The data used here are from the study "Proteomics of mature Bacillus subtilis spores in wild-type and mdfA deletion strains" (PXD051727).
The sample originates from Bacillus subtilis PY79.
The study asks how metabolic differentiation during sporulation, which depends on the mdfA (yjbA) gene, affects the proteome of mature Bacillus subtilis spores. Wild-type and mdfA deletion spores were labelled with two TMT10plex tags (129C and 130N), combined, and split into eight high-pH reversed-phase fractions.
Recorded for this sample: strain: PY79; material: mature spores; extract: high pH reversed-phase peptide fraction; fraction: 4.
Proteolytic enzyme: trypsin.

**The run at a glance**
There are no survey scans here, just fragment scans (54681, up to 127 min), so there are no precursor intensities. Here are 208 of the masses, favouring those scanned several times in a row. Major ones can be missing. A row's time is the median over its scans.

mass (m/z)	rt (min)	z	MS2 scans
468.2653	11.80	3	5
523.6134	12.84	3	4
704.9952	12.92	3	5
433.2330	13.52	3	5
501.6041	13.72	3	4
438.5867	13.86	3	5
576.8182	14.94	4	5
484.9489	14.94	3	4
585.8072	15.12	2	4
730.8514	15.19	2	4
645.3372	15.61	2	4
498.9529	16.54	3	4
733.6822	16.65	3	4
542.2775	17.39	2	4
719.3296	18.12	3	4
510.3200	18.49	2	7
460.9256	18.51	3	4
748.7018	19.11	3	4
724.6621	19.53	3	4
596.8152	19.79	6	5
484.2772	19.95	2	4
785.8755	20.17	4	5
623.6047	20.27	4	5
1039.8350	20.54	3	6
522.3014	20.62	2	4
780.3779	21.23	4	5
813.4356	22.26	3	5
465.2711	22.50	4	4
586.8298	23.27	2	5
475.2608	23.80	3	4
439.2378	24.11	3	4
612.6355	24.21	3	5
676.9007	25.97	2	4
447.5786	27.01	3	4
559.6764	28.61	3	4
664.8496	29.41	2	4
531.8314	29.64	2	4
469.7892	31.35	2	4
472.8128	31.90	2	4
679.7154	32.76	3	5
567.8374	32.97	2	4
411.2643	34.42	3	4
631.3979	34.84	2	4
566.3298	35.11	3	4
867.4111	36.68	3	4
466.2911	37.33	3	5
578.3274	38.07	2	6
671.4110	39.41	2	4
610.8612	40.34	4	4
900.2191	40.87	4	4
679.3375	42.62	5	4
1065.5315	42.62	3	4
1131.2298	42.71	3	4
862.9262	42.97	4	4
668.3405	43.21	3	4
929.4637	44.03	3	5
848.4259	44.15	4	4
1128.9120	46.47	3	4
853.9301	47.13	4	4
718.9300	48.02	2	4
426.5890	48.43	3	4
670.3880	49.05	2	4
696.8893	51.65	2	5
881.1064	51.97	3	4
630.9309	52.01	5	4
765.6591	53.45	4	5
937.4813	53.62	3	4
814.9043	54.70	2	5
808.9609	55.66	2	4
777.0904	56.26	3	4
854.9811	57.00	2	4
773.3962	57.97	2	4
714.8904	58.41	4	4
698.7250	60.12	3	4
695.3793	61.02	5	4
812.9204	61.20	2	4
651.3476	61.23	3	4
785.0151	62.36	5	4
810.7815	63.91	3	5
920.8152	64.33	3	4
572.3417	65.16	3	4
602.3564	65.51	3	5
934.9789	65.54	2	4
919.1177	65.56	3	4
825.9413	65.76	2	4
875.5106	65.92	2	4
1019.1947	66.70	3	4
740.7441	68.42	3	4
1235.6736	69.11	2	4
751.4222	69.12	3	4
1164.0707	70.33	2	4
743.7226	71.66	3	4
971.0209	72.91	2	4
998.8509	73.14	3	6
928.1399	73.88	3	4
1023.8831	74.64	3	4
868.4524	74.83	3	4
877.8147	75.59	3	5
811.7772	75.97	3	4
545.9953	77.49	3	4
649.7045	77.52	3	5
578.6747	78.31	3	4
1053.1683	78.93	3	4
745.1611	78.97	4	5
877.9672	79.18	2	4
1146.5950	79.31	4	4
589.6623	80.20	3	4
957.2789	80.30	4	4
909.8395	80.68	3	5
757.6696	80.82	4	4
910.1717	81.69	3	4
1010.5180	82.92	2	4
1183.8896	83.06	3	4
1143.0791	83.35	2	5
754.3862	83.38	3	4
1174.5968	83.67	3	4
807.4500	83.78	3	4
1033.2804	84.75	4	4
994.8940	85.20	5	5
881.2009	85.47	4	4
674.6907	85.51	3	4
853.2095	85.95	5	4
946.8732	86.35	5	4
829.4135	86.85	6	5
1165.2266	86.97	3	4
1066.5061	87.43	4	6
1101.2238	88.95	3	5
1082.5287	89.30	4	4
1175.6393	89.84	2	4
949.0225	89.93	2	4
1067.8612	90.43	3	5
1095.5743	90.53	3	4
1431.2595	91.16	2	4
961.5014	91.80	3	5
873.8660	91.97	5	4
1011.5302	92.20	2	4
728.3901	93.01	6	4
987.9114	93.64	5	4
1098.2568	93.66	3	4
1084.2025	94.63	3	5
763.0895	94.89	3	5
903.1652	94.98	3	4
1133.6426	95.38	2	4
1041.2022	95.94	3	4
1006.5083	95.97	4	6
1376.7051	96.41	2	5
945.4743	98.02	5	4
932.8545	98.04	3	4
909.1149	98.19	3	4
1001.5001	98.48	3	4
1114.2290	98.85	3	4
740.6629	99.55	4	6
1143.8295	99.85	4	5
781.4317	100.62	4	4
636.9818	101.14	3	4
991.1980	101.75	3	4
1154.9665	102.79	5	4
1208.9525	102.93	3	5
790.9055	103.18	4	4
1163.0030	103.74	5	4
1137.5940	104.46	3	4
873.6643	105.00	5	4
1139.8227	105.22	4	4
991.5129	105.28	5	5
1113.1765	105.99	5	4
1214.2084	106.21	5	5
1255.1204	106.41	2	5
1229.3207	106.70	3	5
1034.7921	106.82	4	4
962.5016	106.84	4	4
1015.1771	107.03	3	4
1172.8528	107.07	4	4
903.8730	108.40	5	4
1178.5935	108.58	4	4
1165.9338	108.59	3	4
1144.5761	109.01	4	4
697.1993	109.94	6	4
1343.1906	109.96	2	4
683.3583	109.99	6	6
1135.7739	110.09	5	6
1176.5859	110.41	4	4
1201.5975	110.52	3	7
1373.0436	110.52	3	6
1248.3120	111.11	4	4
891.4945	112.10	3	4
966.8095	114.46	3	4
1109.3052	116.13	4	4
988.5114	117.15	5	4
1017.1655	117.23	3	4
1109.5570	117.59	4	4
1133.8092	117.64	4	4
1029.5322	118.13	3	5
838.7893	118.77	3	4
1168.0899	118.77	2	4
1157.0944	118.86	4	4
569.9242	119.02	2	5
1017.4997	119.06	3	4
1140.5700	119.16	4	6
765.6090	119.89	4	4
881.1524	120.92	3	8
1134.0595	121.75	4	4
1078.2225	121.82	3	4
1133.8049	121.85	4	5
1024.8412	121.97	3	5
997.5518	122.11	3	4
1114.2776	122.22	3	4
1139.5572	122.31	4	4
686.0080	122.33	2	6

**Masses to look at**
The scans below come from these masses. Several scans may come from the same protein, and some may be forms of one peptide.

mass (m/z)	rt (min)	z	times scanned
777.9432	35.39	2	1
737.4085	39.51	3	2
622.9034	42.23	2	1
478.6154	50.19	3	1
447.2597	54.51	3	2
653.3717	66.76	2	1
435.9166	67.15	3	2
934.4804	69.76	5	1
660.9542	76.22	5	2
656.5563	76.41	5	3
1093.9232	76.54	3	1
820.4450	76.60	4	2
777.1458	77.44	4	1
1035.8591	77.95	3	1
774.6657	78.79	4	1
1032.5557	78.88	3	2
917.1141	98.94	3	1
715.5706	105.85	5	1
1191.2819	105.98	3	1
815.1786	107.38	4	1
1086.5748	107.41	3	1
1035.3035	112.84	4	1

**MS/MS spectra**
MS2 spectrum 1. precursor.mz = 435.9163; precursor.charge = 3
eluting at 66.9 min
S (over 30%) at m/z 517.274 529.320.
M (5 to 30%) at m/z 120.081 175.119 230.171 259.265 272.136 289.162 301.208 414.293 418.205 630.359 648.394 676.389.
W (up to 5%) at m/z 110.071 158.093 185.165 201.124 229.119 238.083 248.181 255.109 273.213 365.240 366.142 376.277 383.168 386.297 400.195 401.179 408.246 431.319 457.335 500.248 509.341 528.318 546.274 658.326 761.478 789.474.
ID: (tmt)-AIDFLVENR
Est. probability: 0.99
Not ruled out: none
Source protein: Trigger factor (tig, P80698)
Fragment matches:
y1+: 175.119
y2+: 289.162
y3+: 418.205
y4+: 517.274
y5+: 630.359
b1+: 301.208
b2+: 414.293
b3+: 529.320
b4+: 676.389
b5+: 789.474
y1-NH3+: 158.093
y2-NH3+: 272.136
y3-H2O+: 400.195
y3-NH3+: 401.179
y4-NH3+: 500.248
a1+: 273.213
a2+: 386.297
a4+: 648.394
a5+: 761.478
internal-ID-CO: 201.124
internal-ID: 229.119
immonium F: 120.081
whole tag: 230.171

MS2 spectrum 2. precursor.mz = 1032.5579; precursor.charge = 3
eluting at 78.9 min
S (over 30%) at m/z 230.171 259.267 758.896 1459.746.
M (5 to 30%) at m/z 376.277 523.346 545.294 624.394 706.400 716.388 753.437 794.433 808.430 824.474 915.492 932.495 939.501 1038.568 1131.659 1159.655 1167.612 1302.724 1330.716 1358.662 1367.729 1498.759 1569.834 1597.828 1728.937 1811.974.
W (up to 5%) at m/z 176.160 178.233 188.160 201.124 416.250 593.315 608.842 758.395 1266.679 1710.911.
ID: (tmt)-WEK(tmt)QEGNEGVLTVEVDAETFK(tmt)
Est. probability: 0.99
Not ruled out: none
Source protein: Trigger factor (tig, P80698)
Fragment matches:
y1+: 376.277
y2+: 523.346
y3+: 624.394
y4+: 753.437
y5+: 824.474
y6+: 939.501
y7+: 1038.568
y8+: 1167.612
y9+: 1266.679
y10+: 1367.729
b1+: 416.250
b2+: 545.294
b5+: 1159.655
b6++: 608.842
b7+: 1330.716
b9++: 758.896
b10++: 808.430
b11+: 1728.937
b12++: 915.492
b10-H2O+: 1597.828
b11-H2O+: 1710.911
b12-H2O+: 1811.974
a5+: 1131.659
a7+: 1302.724
internal-TV: 201.124
whole tag: 230.171

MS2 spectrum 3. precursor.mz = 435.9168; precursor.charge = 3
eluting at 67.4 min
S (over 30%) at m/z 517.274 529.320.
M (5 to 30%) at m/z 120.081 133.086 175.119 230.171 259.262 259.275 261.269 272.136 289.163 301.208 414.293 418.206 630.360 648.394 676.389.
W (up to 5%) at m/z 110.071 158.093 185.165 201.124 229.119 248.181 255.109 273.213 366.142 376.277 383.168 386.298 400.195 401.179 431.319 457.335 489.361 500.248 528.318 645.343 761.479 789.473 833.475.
The same precursor as scan 1. Shared peaks include scan 1's b3+, b4+, b5+, y1+, y2+, y3+, y4+ and y5+.
ID: (tmt)-AIDFLVENR
Est. probability: 0.99
Not ruled out: none
Source protein: Trigger factor (tig, P80698)
Fragment matches:
y1+: 175.119
y2+: 289.163
y3+: 418.206
y4+: 517.274
y5+: 630.360
b1+: 301.208
b2+: 414.293
b3+: 529.320
b4+: 676.389
b5+: 789.473
y1-NH3+: 158.093
y2-NH3+: 272.136
y3-H2O+: 400.195
y3-NH3+: 401.179
y4-NH3+: 500.248
a1+: 273.213
a2+: 386.298
a4+: 648.394
a5+: 761.479
internal-ID-CO: 201.124
internal-ID: 229.119
immonium F: 120.081
whole tag: 230.171

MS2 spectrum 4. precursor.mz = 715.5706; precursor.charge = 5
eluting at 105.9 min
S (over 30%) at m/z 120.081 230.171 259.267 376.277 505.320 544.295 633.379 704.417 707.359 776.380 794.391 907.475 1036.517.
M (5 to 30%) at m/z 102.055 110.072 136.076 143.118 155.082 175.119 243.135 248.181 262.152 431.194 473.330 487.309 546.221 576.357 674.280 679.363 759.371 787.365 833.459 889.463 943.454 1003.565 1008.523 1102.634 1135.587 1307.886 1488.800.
ID: (tmt)-AENYSLEVGSGSFIPGFEDQLVGLEAGAEK(tmt) at M+2
Est. probability: 0.85
Not ruled out: none
Source protein: Trigger factor (tig, P80698)
Fragment matches:
y1+: 376.277
y2+: 505.320
y3+: 576.357
y4+: 633.379
y5+: 704.417
y6+: 833.459
y8+: 1003.565
y9+: 1102.634
b3+: 544.295
b4+: 707.359
b5+: 794.391
b6+: 907.475
b7+: 1036.517
b8+: 1135.587
y2-H2O+: 487.309
b5-H2O+: 776.380
b6-H2O+: 889.463
a4+: 679.363
a7+: 1008.523
internal-PG: 155.082
internal-LE: 243.135
internal-PGFE: 431.194
internal-PGFED: 546.221
internal-PGFEDQ: 674.280
immonium E: 102.055
immonium F: 120.081
immonium Y: 136.076
whole tag: 230.171

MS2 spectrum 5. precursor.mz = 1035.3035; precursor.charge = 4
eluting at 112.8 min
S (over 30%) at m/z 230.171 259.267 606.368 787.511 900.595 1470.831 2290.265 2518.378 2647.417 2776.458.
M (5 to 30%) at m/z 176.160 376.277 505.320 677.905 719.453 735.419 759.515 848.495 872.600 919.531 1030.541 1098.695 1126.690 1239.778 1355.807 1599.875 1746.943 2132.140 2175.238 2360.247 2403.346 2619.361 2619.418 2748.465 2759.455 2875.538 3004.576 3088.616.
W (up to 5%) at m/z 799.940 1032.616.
ID: (tmt)-AK(tmt)ELPELDDEFAK(tmt)DIDEEVETLAELTEK(tmt) at M+2
Est. probability: 0.90
Not ruled out: none
Source protein: Trigger factor (tig, P80698)
Fragment matches:
y1+: 376.277
y2+: 505.320
y3+: 606.368
y4+: 719.453
y5+: 848.495
y6+: 919.531
y7+: 1032.616
b3+: 787.511
b4+: 900.595
b6+: 1126.690
b7+: 1239.778
b8++: 677.905
b9++: 735.419
b10++: 799.940
a3+: 759.515
a4+: 872.600
a6+: 1098.695
whole tag: 230.171

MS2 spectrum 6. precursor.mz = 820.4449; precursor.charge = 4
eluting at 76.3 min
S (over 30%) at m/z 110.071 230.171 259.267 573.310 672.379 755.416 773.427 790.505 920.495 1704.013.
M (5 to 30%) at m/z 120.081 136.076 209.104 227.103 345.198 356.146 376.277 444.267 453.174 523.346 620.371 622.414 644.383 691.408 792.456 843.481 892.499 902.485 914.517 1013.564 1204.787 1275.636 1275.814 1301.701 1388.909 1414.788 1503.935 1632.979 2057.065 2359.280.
ID: (tmt)-DVEVTFPEEYHAEDLAGK(tmt)PAVFK(tmt)
Est. probability: 0.99
Not ruled out: none
Source protein: Trigger factor (tig, P80698)
Fragment matches:
y1+: 376.277
y2+: 523.346
y3+: 622.414
y5+: 790.505
y7+: 1204.787
y8+: 1275.814
y9+: 1388.909
y10+: 1503.935
y11+: 1632.979
y12+: 1704.013
y17+: 2359.280
b1+: 345.198
b2+: 444.267
b3+: 573.310
b4+: 672.379
b5+: 773.427
b6+: 920.495
b9+: 1275.636
b5-H2O+: 755.416
b6-H2O+: 902.485
a4+: 644.383
a6+: 892.499
internal-HA: 209.104
internal-PE: 227.103
internal-PEE: 356.146
internal-HAED: 453.174
immonium H: 110.071
immonium F: 120.081
immonium Y: 136.076
whole tag: 230.171

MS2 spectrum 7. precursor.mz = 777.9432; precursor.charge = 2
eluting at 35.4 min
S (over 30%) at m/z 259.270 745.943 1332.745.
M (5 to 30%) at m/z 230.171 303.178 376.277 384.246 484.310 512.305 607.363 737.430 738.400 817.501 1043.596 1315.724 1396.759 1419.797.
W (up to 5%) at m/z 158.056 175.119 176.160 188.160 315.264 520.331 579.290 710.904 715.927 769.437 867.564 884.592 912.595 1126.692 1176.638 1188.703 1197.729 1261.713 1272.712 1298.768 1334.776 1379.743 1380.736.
ID: (tmt)-M(ox)LK(tmt)EFEQR
Est. probability: 0.90
Not ruled out: none
Source protein: Trigger factor (tig, P80698)
Fragment matches:
y1+: 175.119
y2+: 303.178
y4+: 579.290
b7+: 1380.736
b4-CH4SO+: 912.595
b6-CH4SO+: 1188.703
parent-CH4SO++: 745.943
parent-NH3++: 769.437
whole tag: 230.171

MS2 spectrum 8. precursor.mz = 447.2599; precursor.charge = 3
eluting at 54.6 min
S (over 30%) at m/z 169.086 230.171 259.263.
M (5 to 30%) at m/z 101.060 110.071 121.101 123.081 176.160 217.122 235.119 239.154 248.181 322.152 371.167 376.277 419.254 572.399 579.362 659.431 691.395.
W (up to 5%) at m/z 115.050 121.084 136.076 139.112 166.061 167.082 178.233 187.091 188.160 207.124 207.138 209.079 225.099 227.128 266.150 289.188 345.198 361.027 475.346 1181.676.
ID: no confident match

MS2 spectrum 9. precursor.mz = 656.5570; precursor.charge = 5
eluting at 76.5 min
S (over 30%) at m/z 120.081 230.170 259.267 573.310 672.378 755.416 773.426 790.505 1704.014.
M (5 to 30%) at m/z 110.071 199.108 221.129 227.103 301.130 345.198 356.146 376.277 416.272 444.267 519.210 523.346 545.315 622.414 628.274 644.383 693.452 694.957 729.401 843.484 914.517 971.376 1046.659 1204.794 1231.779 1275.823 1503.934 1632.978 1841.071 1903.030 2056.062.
The same neutral mass as scan 6, in a different charge state and at about the same time. Recurring here: scan 6's y2+, y3+, y5+, y7+, y8+, y10+, y11+ and y12+.
ID: (tmt)-DVEVTFPEEYHAEDLAGK(tmt)PAVFK(tmt)
Est. probability: 0.99
Not ruled out: none
Source protein: Trigger factor (tig, P80698)
Fragment matches:
y1+: 376.277
y2+: 523.346
y3+: 622.414
y4+: 693.452
y5+: 790.505
y7+: 1204.794
y8+: 1275.823
y9++: 694.957
y10+: 1503.934
y11+: 1632.978
y12+: 1704.014
y13+: 1841.071
b1+: 345.198
b2+: 444.267
b3+: 573.310
b4+: 672.378
b5+: 773.426
b5-H2O+: 755.416
a2+: 416.272
a3+: 545.315
a4+: 644.383
internal-PE-CO: 199.108
internal-PE: 227.103
internal-YH: 301.130
internal-PEE: 356.146
internal-PEEY: 519.210
immonium H: 110.071
immonium F: 120.081
whole tag: 230.170

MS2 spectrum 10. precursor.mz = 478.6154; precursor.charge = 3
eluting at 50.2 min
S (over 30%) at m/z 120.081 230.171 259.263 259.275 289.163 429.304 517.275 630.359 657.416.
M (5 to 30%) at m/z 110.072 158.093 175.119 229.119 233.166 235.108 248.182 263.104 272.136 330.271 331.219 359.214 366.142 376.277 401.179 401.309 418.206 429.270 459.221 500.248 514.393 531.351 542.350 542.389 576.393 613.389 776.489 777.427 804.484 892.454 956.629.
Compared with scan 3, the neutral mass is about 128.10 Da heavier. Recurring here: that scan's y1+, y2+, y3+, y4+ and y5+. Shifted by that mass: that scan's b1+ to 429.304 (b2+ here), b2+ to 542.389 (b3+ here), b3+ to 657.416 (b4+ here), b4+ to 804.484 (b5+ here).
ID: K(tmt)AIDFLVENR
Est. probability: 0.90
Not ruled out: (tmt)-KAIDFLVENR (0.05)
These differ only in where the modification sits.
Source protein: Trigger factor (tig, P80698)
Fragment matches, taking the likeliest candidate:
y1+: 175.119
y2+: 289.163
y3+: 418.206
y4+: 517.275
y5+: 630.359
y6+: 777.427
y7+: 892.454
b2+: 429.304
b3+: 542.389
b4+: 657.416
b5+: 804.484
y1-NH3+: 158.093
y2-NH3+: 272.136
y3-NH3+: 401.179
y4-NH3+: 500.248
a1+: 330.271
a2+: 401.309
a3+: 514.393
a5+: 776.489
internal-ID: 229.119
internal-DF-CO: 235.108
internal-DF: 263.104
immonium F: 120.081
whole tag: 230.171

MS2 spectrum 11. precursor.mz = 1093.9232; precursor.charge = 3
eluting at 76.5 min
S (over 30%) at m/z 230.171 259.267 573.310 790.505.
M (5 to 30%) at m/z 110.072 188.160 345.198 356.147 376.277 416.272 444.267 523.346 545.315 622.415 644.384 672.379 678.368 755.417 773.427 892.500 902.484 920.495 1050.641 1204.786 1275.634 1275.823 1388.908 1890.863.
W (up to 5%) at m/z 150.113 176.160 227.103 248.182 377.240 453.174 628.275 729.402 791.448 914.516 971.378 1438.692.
ID: (tmt)-DVEVTFPEEYHAEDLAGK(tmt)PAVFK(tmt) at M+1
Est. probability: 0.99
Not ruled out: none
Source protein: Trigger factor (tig, P80698)
Fragment matches:
y1+: 376.277
y2+: 523.346
y3+: 622.415
y5+: 790.505
y7+: 1204.786
y8+: 1275.823
y9+: 1388.908
b1+: 345.198
b2+: 444.267
b3+: 573.310
b4+: 672.379
b5+: 773.427
b6+: 920.495
b9+: 1275.634
b10+: 1438.692
b14+: 1890.863
b5-H2O+: 755.417
b6-H2O+: 902.484
a2+: 416.272
a3+: 545.315
a4+: 644.384
a6+: 892.500
internal-PE: 227.103
internal-PEE: 356.147
internal-HAED: 453.174
immonium H: 110.072
whole tag: 230.171

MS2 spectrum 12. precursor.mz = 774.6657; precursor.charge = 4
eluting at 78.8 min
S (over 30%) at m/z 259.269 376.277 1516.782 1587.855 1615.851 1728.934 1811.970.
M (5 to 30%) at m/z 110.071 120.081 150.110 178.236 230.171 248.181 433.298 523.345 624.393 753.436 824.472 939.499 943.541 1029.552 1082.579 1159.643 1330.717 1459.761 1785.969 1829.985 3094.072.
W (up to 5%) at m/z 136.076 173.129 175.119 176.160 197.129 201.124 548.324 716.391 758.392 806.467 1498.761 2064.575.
The same neutral mass as scan 2, at another charge and at about the same time. Shared peaks include that scan's b7+, b11+, y1+, y2+, y3+, y4+, y5+ and y6+.
ID: (tmt)-WEK(tmt)QEGNEGVLTVEVDAETFK(tmt)
Est. probability: 0.99
Not ruled out: none
Source protein: Trigger factor (tig, P80698)
Fragment matches:
y1+: 376.277
y2+: 523.345
y3+: 624.393
y4+: 753.436
y5+: 824.472
y6+: 939.499
b5+: 1159.643
b7+: 1330.717
b8+: 1459.761
b9+: 1516.782
b10+: 1615.851
b11+: 1728.934
b12+: 1829.985
b14++: 1029.552
y5-H2O+: 806.467
b9-H2O+: 1498.761
b12-H2O+: 1811.970
a10+: 1587.855
internal-TV-CO: 173.129
internal-TV: 201.124
immonium F: 120.081
whole tag: 230.171

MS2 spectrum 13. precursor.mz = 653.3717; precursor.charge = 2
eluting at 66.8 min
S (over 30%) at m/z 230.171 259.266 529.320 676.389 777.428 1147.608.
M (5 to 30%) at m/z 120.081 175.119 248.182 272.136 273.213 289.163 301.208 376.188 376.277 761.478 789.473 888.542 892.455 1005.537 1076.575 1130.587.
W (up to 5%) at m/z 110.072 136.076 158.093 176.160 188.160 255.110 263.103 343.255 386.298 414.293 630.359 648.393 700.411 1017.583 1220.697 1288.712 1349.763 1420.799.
The same neutral mass as scan 3, in a different charge state. Recurring here: that scan's b1+, b2+, b3+, b4+, b5+, y1+, y2+ and y5+.
ID: (tmt)-AIDFLVENR
Est. probability: 0.99
Not ruled out: none
Source protein: Trigger factor (tig, P80698)
Fragment matches:
y1+: 175.119
y2+: 289.163
y5+: 630.359
y6+: 777.428
y7+: 892.455
y8+: 1005.537
b1+: 301.208
b2+: 414.293
b3+: 529.320
b4+: 676.389
b5+: 789.473
b6+: 888.542
b7+: 1017.583
y1-NH3+: 158.093
y2-NH3+: 272.136
a1+: 273.213
a2+: 386.298
a4+: 648.393
a5+: 761.478
internal-DF: 263.103
internal-IDF: 376.188
immonium F: 120.081
whole tag: 230.171

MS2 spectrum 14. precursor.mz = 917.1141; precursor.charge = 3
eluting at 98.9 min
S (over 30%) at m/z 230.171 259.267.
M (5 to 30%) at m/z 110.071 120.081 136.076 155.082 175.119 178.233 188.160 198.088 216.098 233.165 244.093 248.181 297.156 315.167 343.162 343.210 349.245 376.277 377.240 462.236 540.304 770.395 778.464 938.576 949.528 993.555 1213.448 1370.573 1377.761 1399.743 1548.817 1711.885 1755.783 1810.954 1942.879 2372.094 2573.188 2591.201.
ID: (tmt)-FYTEDGN(deam)WDLVGNN(deam)TPIFFIR
Est. probability: 0.15
Not ruled out: (tmt)-FYTEDGN(deam)WDLVGN(deam)NTPIFFIR (0.15); (tmt)-FYTEDGNWDLVGN(deam)N(deam)TPIFFIR (0.10)
These differ only in where the modification sits.
Source protein: Catalase (CAT, P00432, Bos taurus), a common contaminant, if the peptide is right
Fragment matches, taking the likeliest candidate:
y1+: 175.119
b1+: 377.240
b2+: 540.304
b4+: 770.395
a1+: 349.245
immonium F: 120.081
immonium Y: 136.076
whole tag: 230.171

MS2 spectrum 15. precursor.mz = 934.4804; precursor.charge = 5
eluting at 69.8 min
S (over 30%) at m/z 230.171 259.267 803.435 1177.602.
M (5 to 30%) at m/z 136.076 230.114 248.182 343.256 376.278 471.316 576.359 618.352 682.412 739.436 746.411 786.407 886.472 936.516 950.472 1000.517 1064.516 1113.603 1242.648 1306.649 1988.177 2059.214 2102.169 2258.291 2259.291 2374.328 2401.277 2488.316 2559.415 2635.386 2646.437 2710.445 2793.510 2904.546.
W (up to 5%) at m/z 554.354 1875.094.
ID: (tmt)-LQM(diox)QGMNLELYTQFSGQDEAALK(tmt)EQM(ox)K(tmt)EDAEK(tmt)
Est. probability: 0.30
Not ruled out: (tmt)-LQMQGM(diox)NLELYTQFSGQDEAALK(tmt)EQM(ox)K(tmt)EDAEK(tmt) (0.10)
These differ only in where the modification sits.
Source protein: Trigger factor (tig, P80698), if the peptide is right
Fragment matches, taking the likeliest candidate:
y1+: 376.278
y3+: 576.359
y18+: 2710.445
b1+: 343.256
b2+: 471.316
b6+: 950.472
b7+: 1064.516
b8+: 1177.602
b9+: 1306.649
y10-CH4SO+: 1875.094
y11-CH4SO+: 1988.177
y12-CH4SO+: 2059.214
y14-CH4SO+: 2259.291
y15-CH4SO+: 2374.328
y17-CH4SO+: 2559.415
y18-CH4SO+: 2646.437
y19-CH4SO+: 2793.510
immonium Y: 136.076
whole tag: 230.171

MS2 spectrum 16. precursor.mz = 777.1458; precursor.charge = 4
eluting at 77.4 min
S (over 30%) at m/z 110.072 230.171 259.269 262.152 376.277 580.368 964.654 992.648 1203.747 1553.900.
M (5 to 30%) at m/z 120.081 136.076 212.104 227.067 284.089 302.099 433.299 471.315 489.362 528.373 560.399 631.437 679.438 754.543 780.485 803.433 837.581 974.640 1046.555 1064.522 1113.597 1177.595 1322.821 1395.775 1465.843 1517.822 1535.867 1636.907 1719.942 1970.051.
ID: (tmt)-LQM(ox)QGM(ox)NLELYTQFSGQDEAALK(tmt)
Est. probability: 0.90
Not ruled out: none
Source protein: Trigger factor (tig, P80698)
Fragment matches:
y1+: 376.277
y2+: 489.362
y3+: 560.399
y4+: 631.437
b2+: 471.315
b5+: 803.433
b8+: 1177.595
b8-CH4SO+: 1113.597
immonium F: 120.081
immonium Y: 136.076
whole tag: 230.171

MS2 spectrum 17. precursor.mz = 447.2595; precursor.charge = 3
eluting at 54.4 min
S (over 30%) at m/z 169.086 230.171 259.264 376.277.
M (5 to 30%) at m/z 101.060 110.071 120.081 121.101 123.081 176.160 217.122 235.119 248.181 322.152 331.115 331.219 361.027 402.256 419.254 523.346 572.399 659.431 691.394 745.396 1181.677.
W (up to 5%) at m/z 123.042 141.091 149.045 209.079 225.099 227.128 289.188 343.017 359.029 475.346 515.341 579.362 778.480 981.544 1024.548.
ID: (tmt)-TALDDAFK(tmt) at M+1
Est. probability: 0.99
Not ruled out: none
Source protein: Trigger factor (tig, P80698)
Fragment matches:
y1+: 376.277
y2+: 523.346
b1+: 331.219
b2+: 402.256
b3+: 515.341
b5+: 745.396
y4-H2O+: 691.394
immonium F: 120.081
whole tag: 230.171

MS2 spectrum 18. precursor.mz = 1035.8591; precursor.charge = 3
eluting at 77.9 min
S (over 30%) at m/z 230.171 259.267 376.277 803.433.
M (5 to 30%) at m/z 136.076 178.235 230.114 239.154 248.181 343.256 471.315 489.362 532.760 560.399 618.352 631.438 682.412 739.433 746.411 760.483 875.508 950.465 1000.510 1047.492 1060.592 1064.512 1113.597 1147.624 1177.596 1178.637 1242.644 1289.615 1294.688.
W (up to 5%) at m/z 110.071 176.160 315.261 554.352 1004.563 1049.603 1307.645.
Same neutral mass as scan 16, at another charge. The peaks in common include that scan's b2+, b5+, b8+, y1+, y2+, y3+ and y4+.
ID: (tmt)-LQM(ox)QGM(ox)NLELYTQFSGQDEAALK(tmt)
Est. probability: 0.99
Not ruled out: none
Source protein: Trigger factor (tig, P80698)
Fragment matches:
y1+: 376.277
y2+: 489.362
y3+: 560.399
y4+: 631.438
y5+: 760.483
y6+: 875.508
y8+: 1060.592
y9+: 1147.624
y10+: 1294.688
b1+: 343.256
b2+: 471.315
b3+: 618.352
b4+: 746.411
b5+: 803.433
b6+: 950.465
b7+: 1064.512
b8+: 1177.596
b3-CH4SO+: 554.352
b4-CH4SO+: 682.412
b5-CH4SO+: 739.433
b7-CH4SO+: 1000.510
b7-NH3+: 1047.492
b8-CH4SO+: 1113.597
b9-CH4SO+: 1242.644
b9-NH3+: 1289.615
a1+: 315.261
internal-TQ: 230.114
immonium Y: 136.076
whole tag: 230.171

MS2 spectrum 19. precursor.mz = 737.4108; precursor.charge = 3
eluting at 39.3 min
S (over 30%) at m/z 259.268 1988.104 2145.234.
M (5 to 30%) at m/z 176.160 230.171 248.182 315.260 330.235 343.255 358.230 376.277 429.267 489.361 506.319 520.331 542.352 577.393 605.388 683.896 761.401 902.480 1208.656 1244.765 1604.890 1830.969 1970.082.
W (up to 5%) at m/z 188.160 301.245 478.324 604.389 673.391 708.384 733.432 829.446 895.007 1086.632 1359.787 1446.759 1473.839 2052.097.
ID: (tmt)-QAIGSTDAM(ox)K(tmt)EDLK(tmt)
Est. probability: 0.90
Not ruled out: none
Source protein: Trigger factor (tig, P80698)
Fragment matches:
y1+: 376.277
y2+: 489.361
y3+: 604.389
y4+: 733.432
b1+: 358.230
b2+: 429.267
b3+: 542.352
b7+: 902.480
y7-CH4SO+: 1244.765
y8-CH4SO+: 1359.787
y11-CH4SO+: 1604.890
a1+: 330.235
whole tag: 230.171

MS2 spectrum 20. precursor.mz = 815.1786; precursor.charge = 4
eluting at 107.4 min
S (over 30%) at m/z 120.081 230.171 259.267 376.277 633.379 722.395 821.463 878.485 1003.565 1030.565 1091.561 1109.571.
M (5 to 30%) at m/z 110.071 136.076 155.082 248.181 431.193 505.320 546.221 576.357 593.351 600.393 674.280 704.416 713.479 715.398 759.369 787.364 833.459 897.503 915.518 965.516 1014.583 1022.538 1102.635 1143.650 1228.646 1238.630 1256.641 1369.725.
ID: (tmt)-YSLEVGSGSFIPGFEDQLVGLEAGAEK(tmt)
Est. probability: 0.99
Not ruled out: none
Source protein: Trigger factor (tig, P80698)
Fragment matches:
y1+: 376.277
y2+: 505.320
y3+: 576.357
y4+: 633.379
y5+: 704.416
y6+: 833.459
y8+: 1003.565
y9+: 1102.635
b3+: 593.351
b4+: 722.395
b5+: 821.463
b6+: 878.485
b7+: 965.516
b8+: 1022.538
b9+: 1109.571
b10+: 1256.641
b11+: 1369.725
b9-H2O+: 1091.561
b10-H2O+: 1238.630
a10+: 1228.646
internal-PG: 155.082
internal-PGFE: 431.193
internal-PGFED: 546.221
internal-PGFEDQ: 674.280
immonium F: 120.081
immonium Y: 136.076
whole tag: 230.171

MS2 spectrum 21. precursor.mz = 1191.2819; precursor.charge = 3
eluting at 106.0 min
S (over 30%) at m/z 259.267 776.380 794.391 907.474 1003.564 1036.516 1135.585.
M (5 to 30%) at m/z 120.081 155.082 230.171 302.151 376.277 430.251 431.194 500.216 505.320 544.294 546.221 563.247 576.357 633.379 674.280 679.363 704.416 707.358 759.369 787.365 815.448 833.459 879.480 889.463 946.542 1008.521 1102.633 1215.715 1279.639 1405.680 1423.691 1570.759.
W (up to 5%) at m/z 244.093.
Relative to scan 20, this peptide measures about 314.14 Da heavier. Recurring here: that scan's y1+, y2+, y3+, y4+, y5+, y6+, y8+ and y9+. Shifted by that mass: scan 20's b3+ to 907.474 (b6+ here), b4+ to 1036.516 (b7+ here), b5+ to 1135.585 (b8+ here), b7+ to 1279.639 (b10+ here), b9+ to 1423.691 (b12+ here).
ID: (tmt)-AENYSLEVGSGSFIPGFEDQLVGLEAGAEK(tmt)
Est. probability: 0.99
Not ruled out: none
Source protein: Trigger factor (tig, P80698)
Fragment matches:
y1+: 376.277
y2+: 505.320
y3+: 576.357
y4+: 633.379
y5+: 704.416
y6+: 833.459
y7+: 946.542
y8+: 1003.564
y9+: 1102.633
y10+: 1215.715
b2+: 430.251
b3+: 544.294
b4+: 707.358
b5+: 794.391
b6+: 907.474
b7+: 1036.516
b8+: 1135.585
b10+: 1279.639
b12+: 1423.691
b13+: 1570.759
y6-H2O+: 815.448
b5-H2O+: 776.380
b6-H2O+: 889.463
b12-H2O+: 1405.680
a4+: 679.363
a6+: 879.480
a7+: 1008.521
internal-PG: 155.082
internal-EN: 244.093
internal-PGF: 302.151
internal-PGFE: 431.194
internal-PGFED: 546.221
internal-PGFEDQ: 674.280
immonium F: 120.081
whole tag: 230.171

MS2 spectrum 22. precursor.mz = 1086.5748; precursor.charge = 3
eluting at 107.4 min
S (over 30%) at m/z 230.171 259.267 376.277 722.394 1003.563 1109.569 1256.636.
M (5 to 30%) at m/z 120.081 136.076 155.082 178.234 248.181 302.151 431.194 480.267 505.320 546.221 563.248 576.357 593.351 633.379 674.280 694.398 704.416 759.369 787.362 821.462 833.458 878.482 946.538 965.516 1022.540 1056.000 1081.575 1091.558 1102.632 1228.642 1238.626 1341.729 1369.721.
Same neutral mass as scan 20, in a different charge state and at about the same time. The peaks in common include scan 20's y1+, y2+, y3+, y4+, y5+, y6+, y8+ and y9+.
ID: (tmt)-YSLEVGSGSFIPGFEDQLVGLEAGAEK(tmt)
Est. probability: 0.99
Not ruled out: none
Source protein: Trigger factor (tig, P80698)
Fragment matches:
y1+: 376.277
y2+: 505.320
y3+: 576.357
y4+: 633.379
y5+: 704.416
y6+: 833.458
y7+: 946.538
y8+: 1003.563
y9+: 1102.632
b2+: 480.267
b3+: 593.351
b4+: 722.394
b5+: 821.462
b6+: 878.482
b7+: 965.516
b8+: 1022.540
b9+: 1109.569
b10+: 1256.636
b11+: 1369.721
b9-H2O+: 1091.558
b10-H2O+: 1238.626
a4+: 694.398
a9+: 1081.575
a10+: 1228.642
a11+: 1341.729
internal-PG: 155.082
internal-PGF: 302.151
internal-PGFE: 431.194
internal-PGFED: 546.221
internal-PGFEDQ: 674.280
immonium F: 120.081
immonium Y: 136.076
whole tag: 230.171

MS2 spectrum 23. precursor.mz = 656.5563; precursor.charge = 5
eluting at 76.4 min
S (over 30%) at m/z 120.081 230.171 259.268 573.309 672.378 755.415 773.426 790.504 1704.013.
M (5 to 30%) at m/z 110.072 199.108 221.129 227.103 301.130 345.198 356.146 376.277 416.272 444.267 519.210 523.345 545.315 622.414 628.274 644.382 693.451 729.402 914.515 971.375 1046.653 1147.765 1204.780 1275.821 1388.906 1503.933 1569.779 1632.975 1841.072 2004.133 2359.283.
Same precursor as scan 9 and at about the same time. Shared peaks include scan 9's y4+, y5+, y7+, y8+, y10+, y11+, y12+ and y13+.
ID: (tmt)-DVEVTFPEEYHAEDLAGK(tmt)PAVFK(tmt)
Est. probability: 0.99
Not ruled out: none
Source protein: Trigger factor (tig, P80698)
Fragment matches:
y1+: 376.277
y2+: 523.345
y3+: 622.414
y4+: 693.451
y5+: 790.504
y6+: 1147.765
y7+: 1204.780
y8+: 1275.821
y9+: 1388.906
y10+: 1503.933
y11+: 1632.975
y12+: 1704.013
y13+: 1841.072
y14+: 2004.133
y17+: 2359.283
b1+: 345.198
b2+: 444.267
b3+: 573.309
b4+: 672.378
b5+: 773.426
b5-H2O+: 755.415
a2+: 416.272
a3+: 545.315
a4+: 644.382
internal-PE-CO: 199.108
internal-PE: 227.103
internal-YH: 301.130
internal-PEE: 356.146
internal-PEEY: 519.210
immonium H: 110.072
immonium F: 120.081
whole tag: 230.171

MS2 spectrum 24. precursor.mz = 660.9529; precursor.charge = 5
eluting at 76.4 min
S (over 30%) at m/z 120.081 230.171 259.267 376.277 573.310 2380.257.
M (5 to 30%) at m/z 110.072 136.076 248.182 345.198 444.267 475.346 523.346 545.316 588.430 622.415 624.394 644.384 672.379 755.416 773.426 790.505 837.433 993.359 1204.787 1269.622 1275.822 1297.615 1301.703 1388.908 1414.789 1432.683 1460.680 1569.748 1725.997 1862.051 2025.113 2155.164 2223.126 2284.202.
Relative to scan 6, this peptide measures about 21.98 Da heavier. Shared peaks include scan 6's b5+, y1+, y2+, y3+, y5+, y7+, y8+ and y9+. Shifted by that mass: scan 6's b9+ to 1297.615.
ID: (tmt)-DVEVTFPEEYHAEDLAGK(tmt)PAVFK(tmt), carrying a sodium ion in place of a proton (+21.982 Da) at an undetermined site
Est. probability: 0.90
Not ruled out: none
Source protein: Trigger factor (tig, P80698)
Fragment matches:
y1+: 376.277
y2+: 523.346
y3+: 622.415
y5+: 790.505
y7+: 1204.787
y8+: 1275.822
y9+: 1388.908
y15+: 2155.164
y16+: 2284.202
b1+: 345.198
b2+: 444.267
b3+: 573.310
b4+: 672.379
b5+: 773.426
b9+: 1297.615
b10+: 1460.680
b5-H2O+: 755.416
a3+: 545.316
a4+: 644.384
a9+: 1269.622
a10+: 1432.683
immonium H: 110.072
immonium F: 120.081
immonium Y: 136.076
whole tag: 230.171

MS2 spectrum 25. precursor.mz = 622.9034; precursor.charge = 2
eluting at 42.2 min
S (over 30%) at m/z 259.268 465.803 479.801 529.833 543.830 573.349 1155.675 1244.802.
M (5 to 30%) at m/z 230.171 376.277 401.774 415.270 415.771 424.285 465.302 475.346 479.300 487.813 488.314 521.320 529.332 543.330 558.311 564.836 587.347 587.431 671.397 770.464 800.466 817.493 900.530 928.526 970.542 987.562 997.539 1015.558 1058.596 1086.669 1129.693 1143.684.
ID: (tmt)-QAELVVK(tmt)
Est. probability: 0.90
Not ruled out: none
Source protein: Trigger factor (tig, P80698)
Fragment matches:
y1+: 376.277
y2+: 475.346
b3+: 558.311
b4+: 671.397
b5+: 770.464
parent+: 1244.802
whole tag: 230.171

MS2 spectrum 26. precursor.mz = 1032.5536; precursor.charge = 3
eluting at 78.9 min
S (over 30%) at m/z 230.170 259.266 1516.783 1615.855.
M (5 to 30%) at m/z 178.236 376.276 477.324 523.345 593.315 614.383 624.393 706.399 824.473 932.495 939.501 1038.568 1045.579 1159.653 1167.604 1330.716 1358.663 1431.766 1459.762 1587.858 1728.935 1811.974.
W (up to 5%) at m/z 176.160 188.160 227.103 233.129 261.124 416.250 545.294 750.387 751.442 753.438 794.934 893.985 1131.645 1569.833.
The same neutral mass as scan 12, in a different charge state and at about the same time. Recurring here: scan 12's b10+, b11+, y1+, y2+, y3+, y4+, y5+ and y6+.
ID: (tmt)-WEK(tmt)QEGNEGVLTVEVDAETFK(tmt)
Est. probability: 0.99
Not ruled out: none
Source protein: Trigger factor (tig, P80698)
Fragment matches:
y1+: 376.276
y2+: 523.345
y3+: 624.393
y4+: 753.438
y5+: 824.473
y6+: 939.501
y7+: 1038.568
y8+: 1167.604
b1+: 416.250
b2+: 545.294
b5+: 1159.653
b7+: 1330.716
b8+: 1459.762
b9+: 1516.783
b10+: 1615.855
b11+: 1728.935
b9-NH3++: 750.387
b12-H2O+: 1811.974
a8+: 1431.766
a10+: 1587.858
whole tag: 230.170
Further peaks fit a co-eluting peptide: (tmt)-AYELPELPYAYDALEPHIDK(tmt)ETM(ox)TIHHTK(tmt) (4+), giving y2+ 477.324, b3+ 593.315, y3+ 614.383, b4+ 706.399, y4+ 751.442, b6+ 932.495, b7+ 1045.579

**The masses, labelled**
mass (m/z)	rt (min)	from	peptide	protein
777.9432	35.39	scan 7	(tmt)-M(ox)LK(tmt)EFEQR	tig
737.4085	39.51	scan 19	(tmt)-QAIGSTDAM(ox)K(tmt)EDLK(tmt)	tig
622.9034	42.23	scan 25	(tmt)-QAELVVK(tmt)	tig
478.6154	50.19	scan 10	K(tmt)AIDFLVENR (site uncertain)	tig
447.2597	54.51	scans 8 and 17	(tmt)-TALDDAFK(tmt) at M+1	tig
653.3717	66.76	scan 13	(tmt)-AIDFLVENR	tig
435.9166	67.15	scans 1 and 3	(tmt)-AIDFLVENR	tig
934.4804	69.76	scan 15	(tmt)-LQM(diox)QGMNLELYTQFSGQDEAALK(tmt)EQM(ox)K(tmt)EDAEK(tmt) (only a guess)	tig, if the peptide is right
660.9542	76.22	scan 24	(tmt)-DVEVTFPEEYHAEDLAGK(tmt)PAVFK(tmt) plus a sodium ion in place of a proton (+21.982 Da), site not determined	tig
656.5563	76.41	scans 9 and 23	(tmt)-DVEVTFPEEYHAEDLAGK(tmt)PAVFK(tmt)	tig
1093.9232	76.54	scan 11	(tmt)-DVEVTFPEEYHAEDLAGK(tmt)PAVFK(tmt) at M+1	tig
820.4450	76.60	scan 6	(tmt)-DVEVTFPEEYHAEDLAGK(tmt)PAVFK(tmt)	tig
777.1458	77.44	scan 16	(tmt)-LQM(ox)QGM(ox)NLELYTQFSGQDEAALK(tmt)	tig
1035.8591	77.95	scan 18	(tmt)-LQM(ox)QGM(ox)NLELYTQFSGQDEAALK(tmt)	tig
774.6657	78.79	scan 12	(tmt)-WEK(tmt)QEGNEGVLTVEVDAETFK(tmt)	tig
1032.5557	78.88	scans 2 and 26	(tmt)-WEK(tmt)QEGNEGVLTVEVDAETFK(tmt)	tig
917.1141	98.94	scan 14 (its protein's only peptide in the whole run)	(tmt)-FYTEDGN(deam)WDLVGNN(deam)TPIFFIR (only a guess)	CAT of Bos taurus, a contaminant, if the peptide is right (rests on one peptide)
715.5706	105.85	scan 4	(tmt)-AENYSLEVGSGSFIPGFEDQLVGLEAGAEK(tmt) at M+2	tig
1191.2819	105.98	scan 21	(tmt)-AENYSLEVGSGSFIPGFEDQLVGLEAGAEK(tmt)	tig
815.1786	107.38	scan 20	(tmt)-YSLEVGSGSFIPGFEDQLVGLEAGAEK(tmt)	tig
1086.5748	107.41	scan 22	(tmt)-YSLEVGSGSFIPGFEDQLVGLEAGAEK(tmt)	tig
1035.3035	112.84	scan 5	(tmt)-AK(tmt)ELPELDDEFAK(tmt)DIDEEVETLAELTEK(tmt) at M+2	tig

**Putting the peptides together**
- Scans 1, 2, 3, 4, 5, 6, 7, 9, 10, 11, 12, 13, 16, 17, 18, 19, 20, 21, 22, 23, 24, 25 and 26: 12 peptides of Trigger factor (tig, P80698). These scans cover residues 5-33, 149-155, 184-236, 244-271, 316-346, 399-412 and 415-424 of its 424 residues. Scan 15 may belong here too.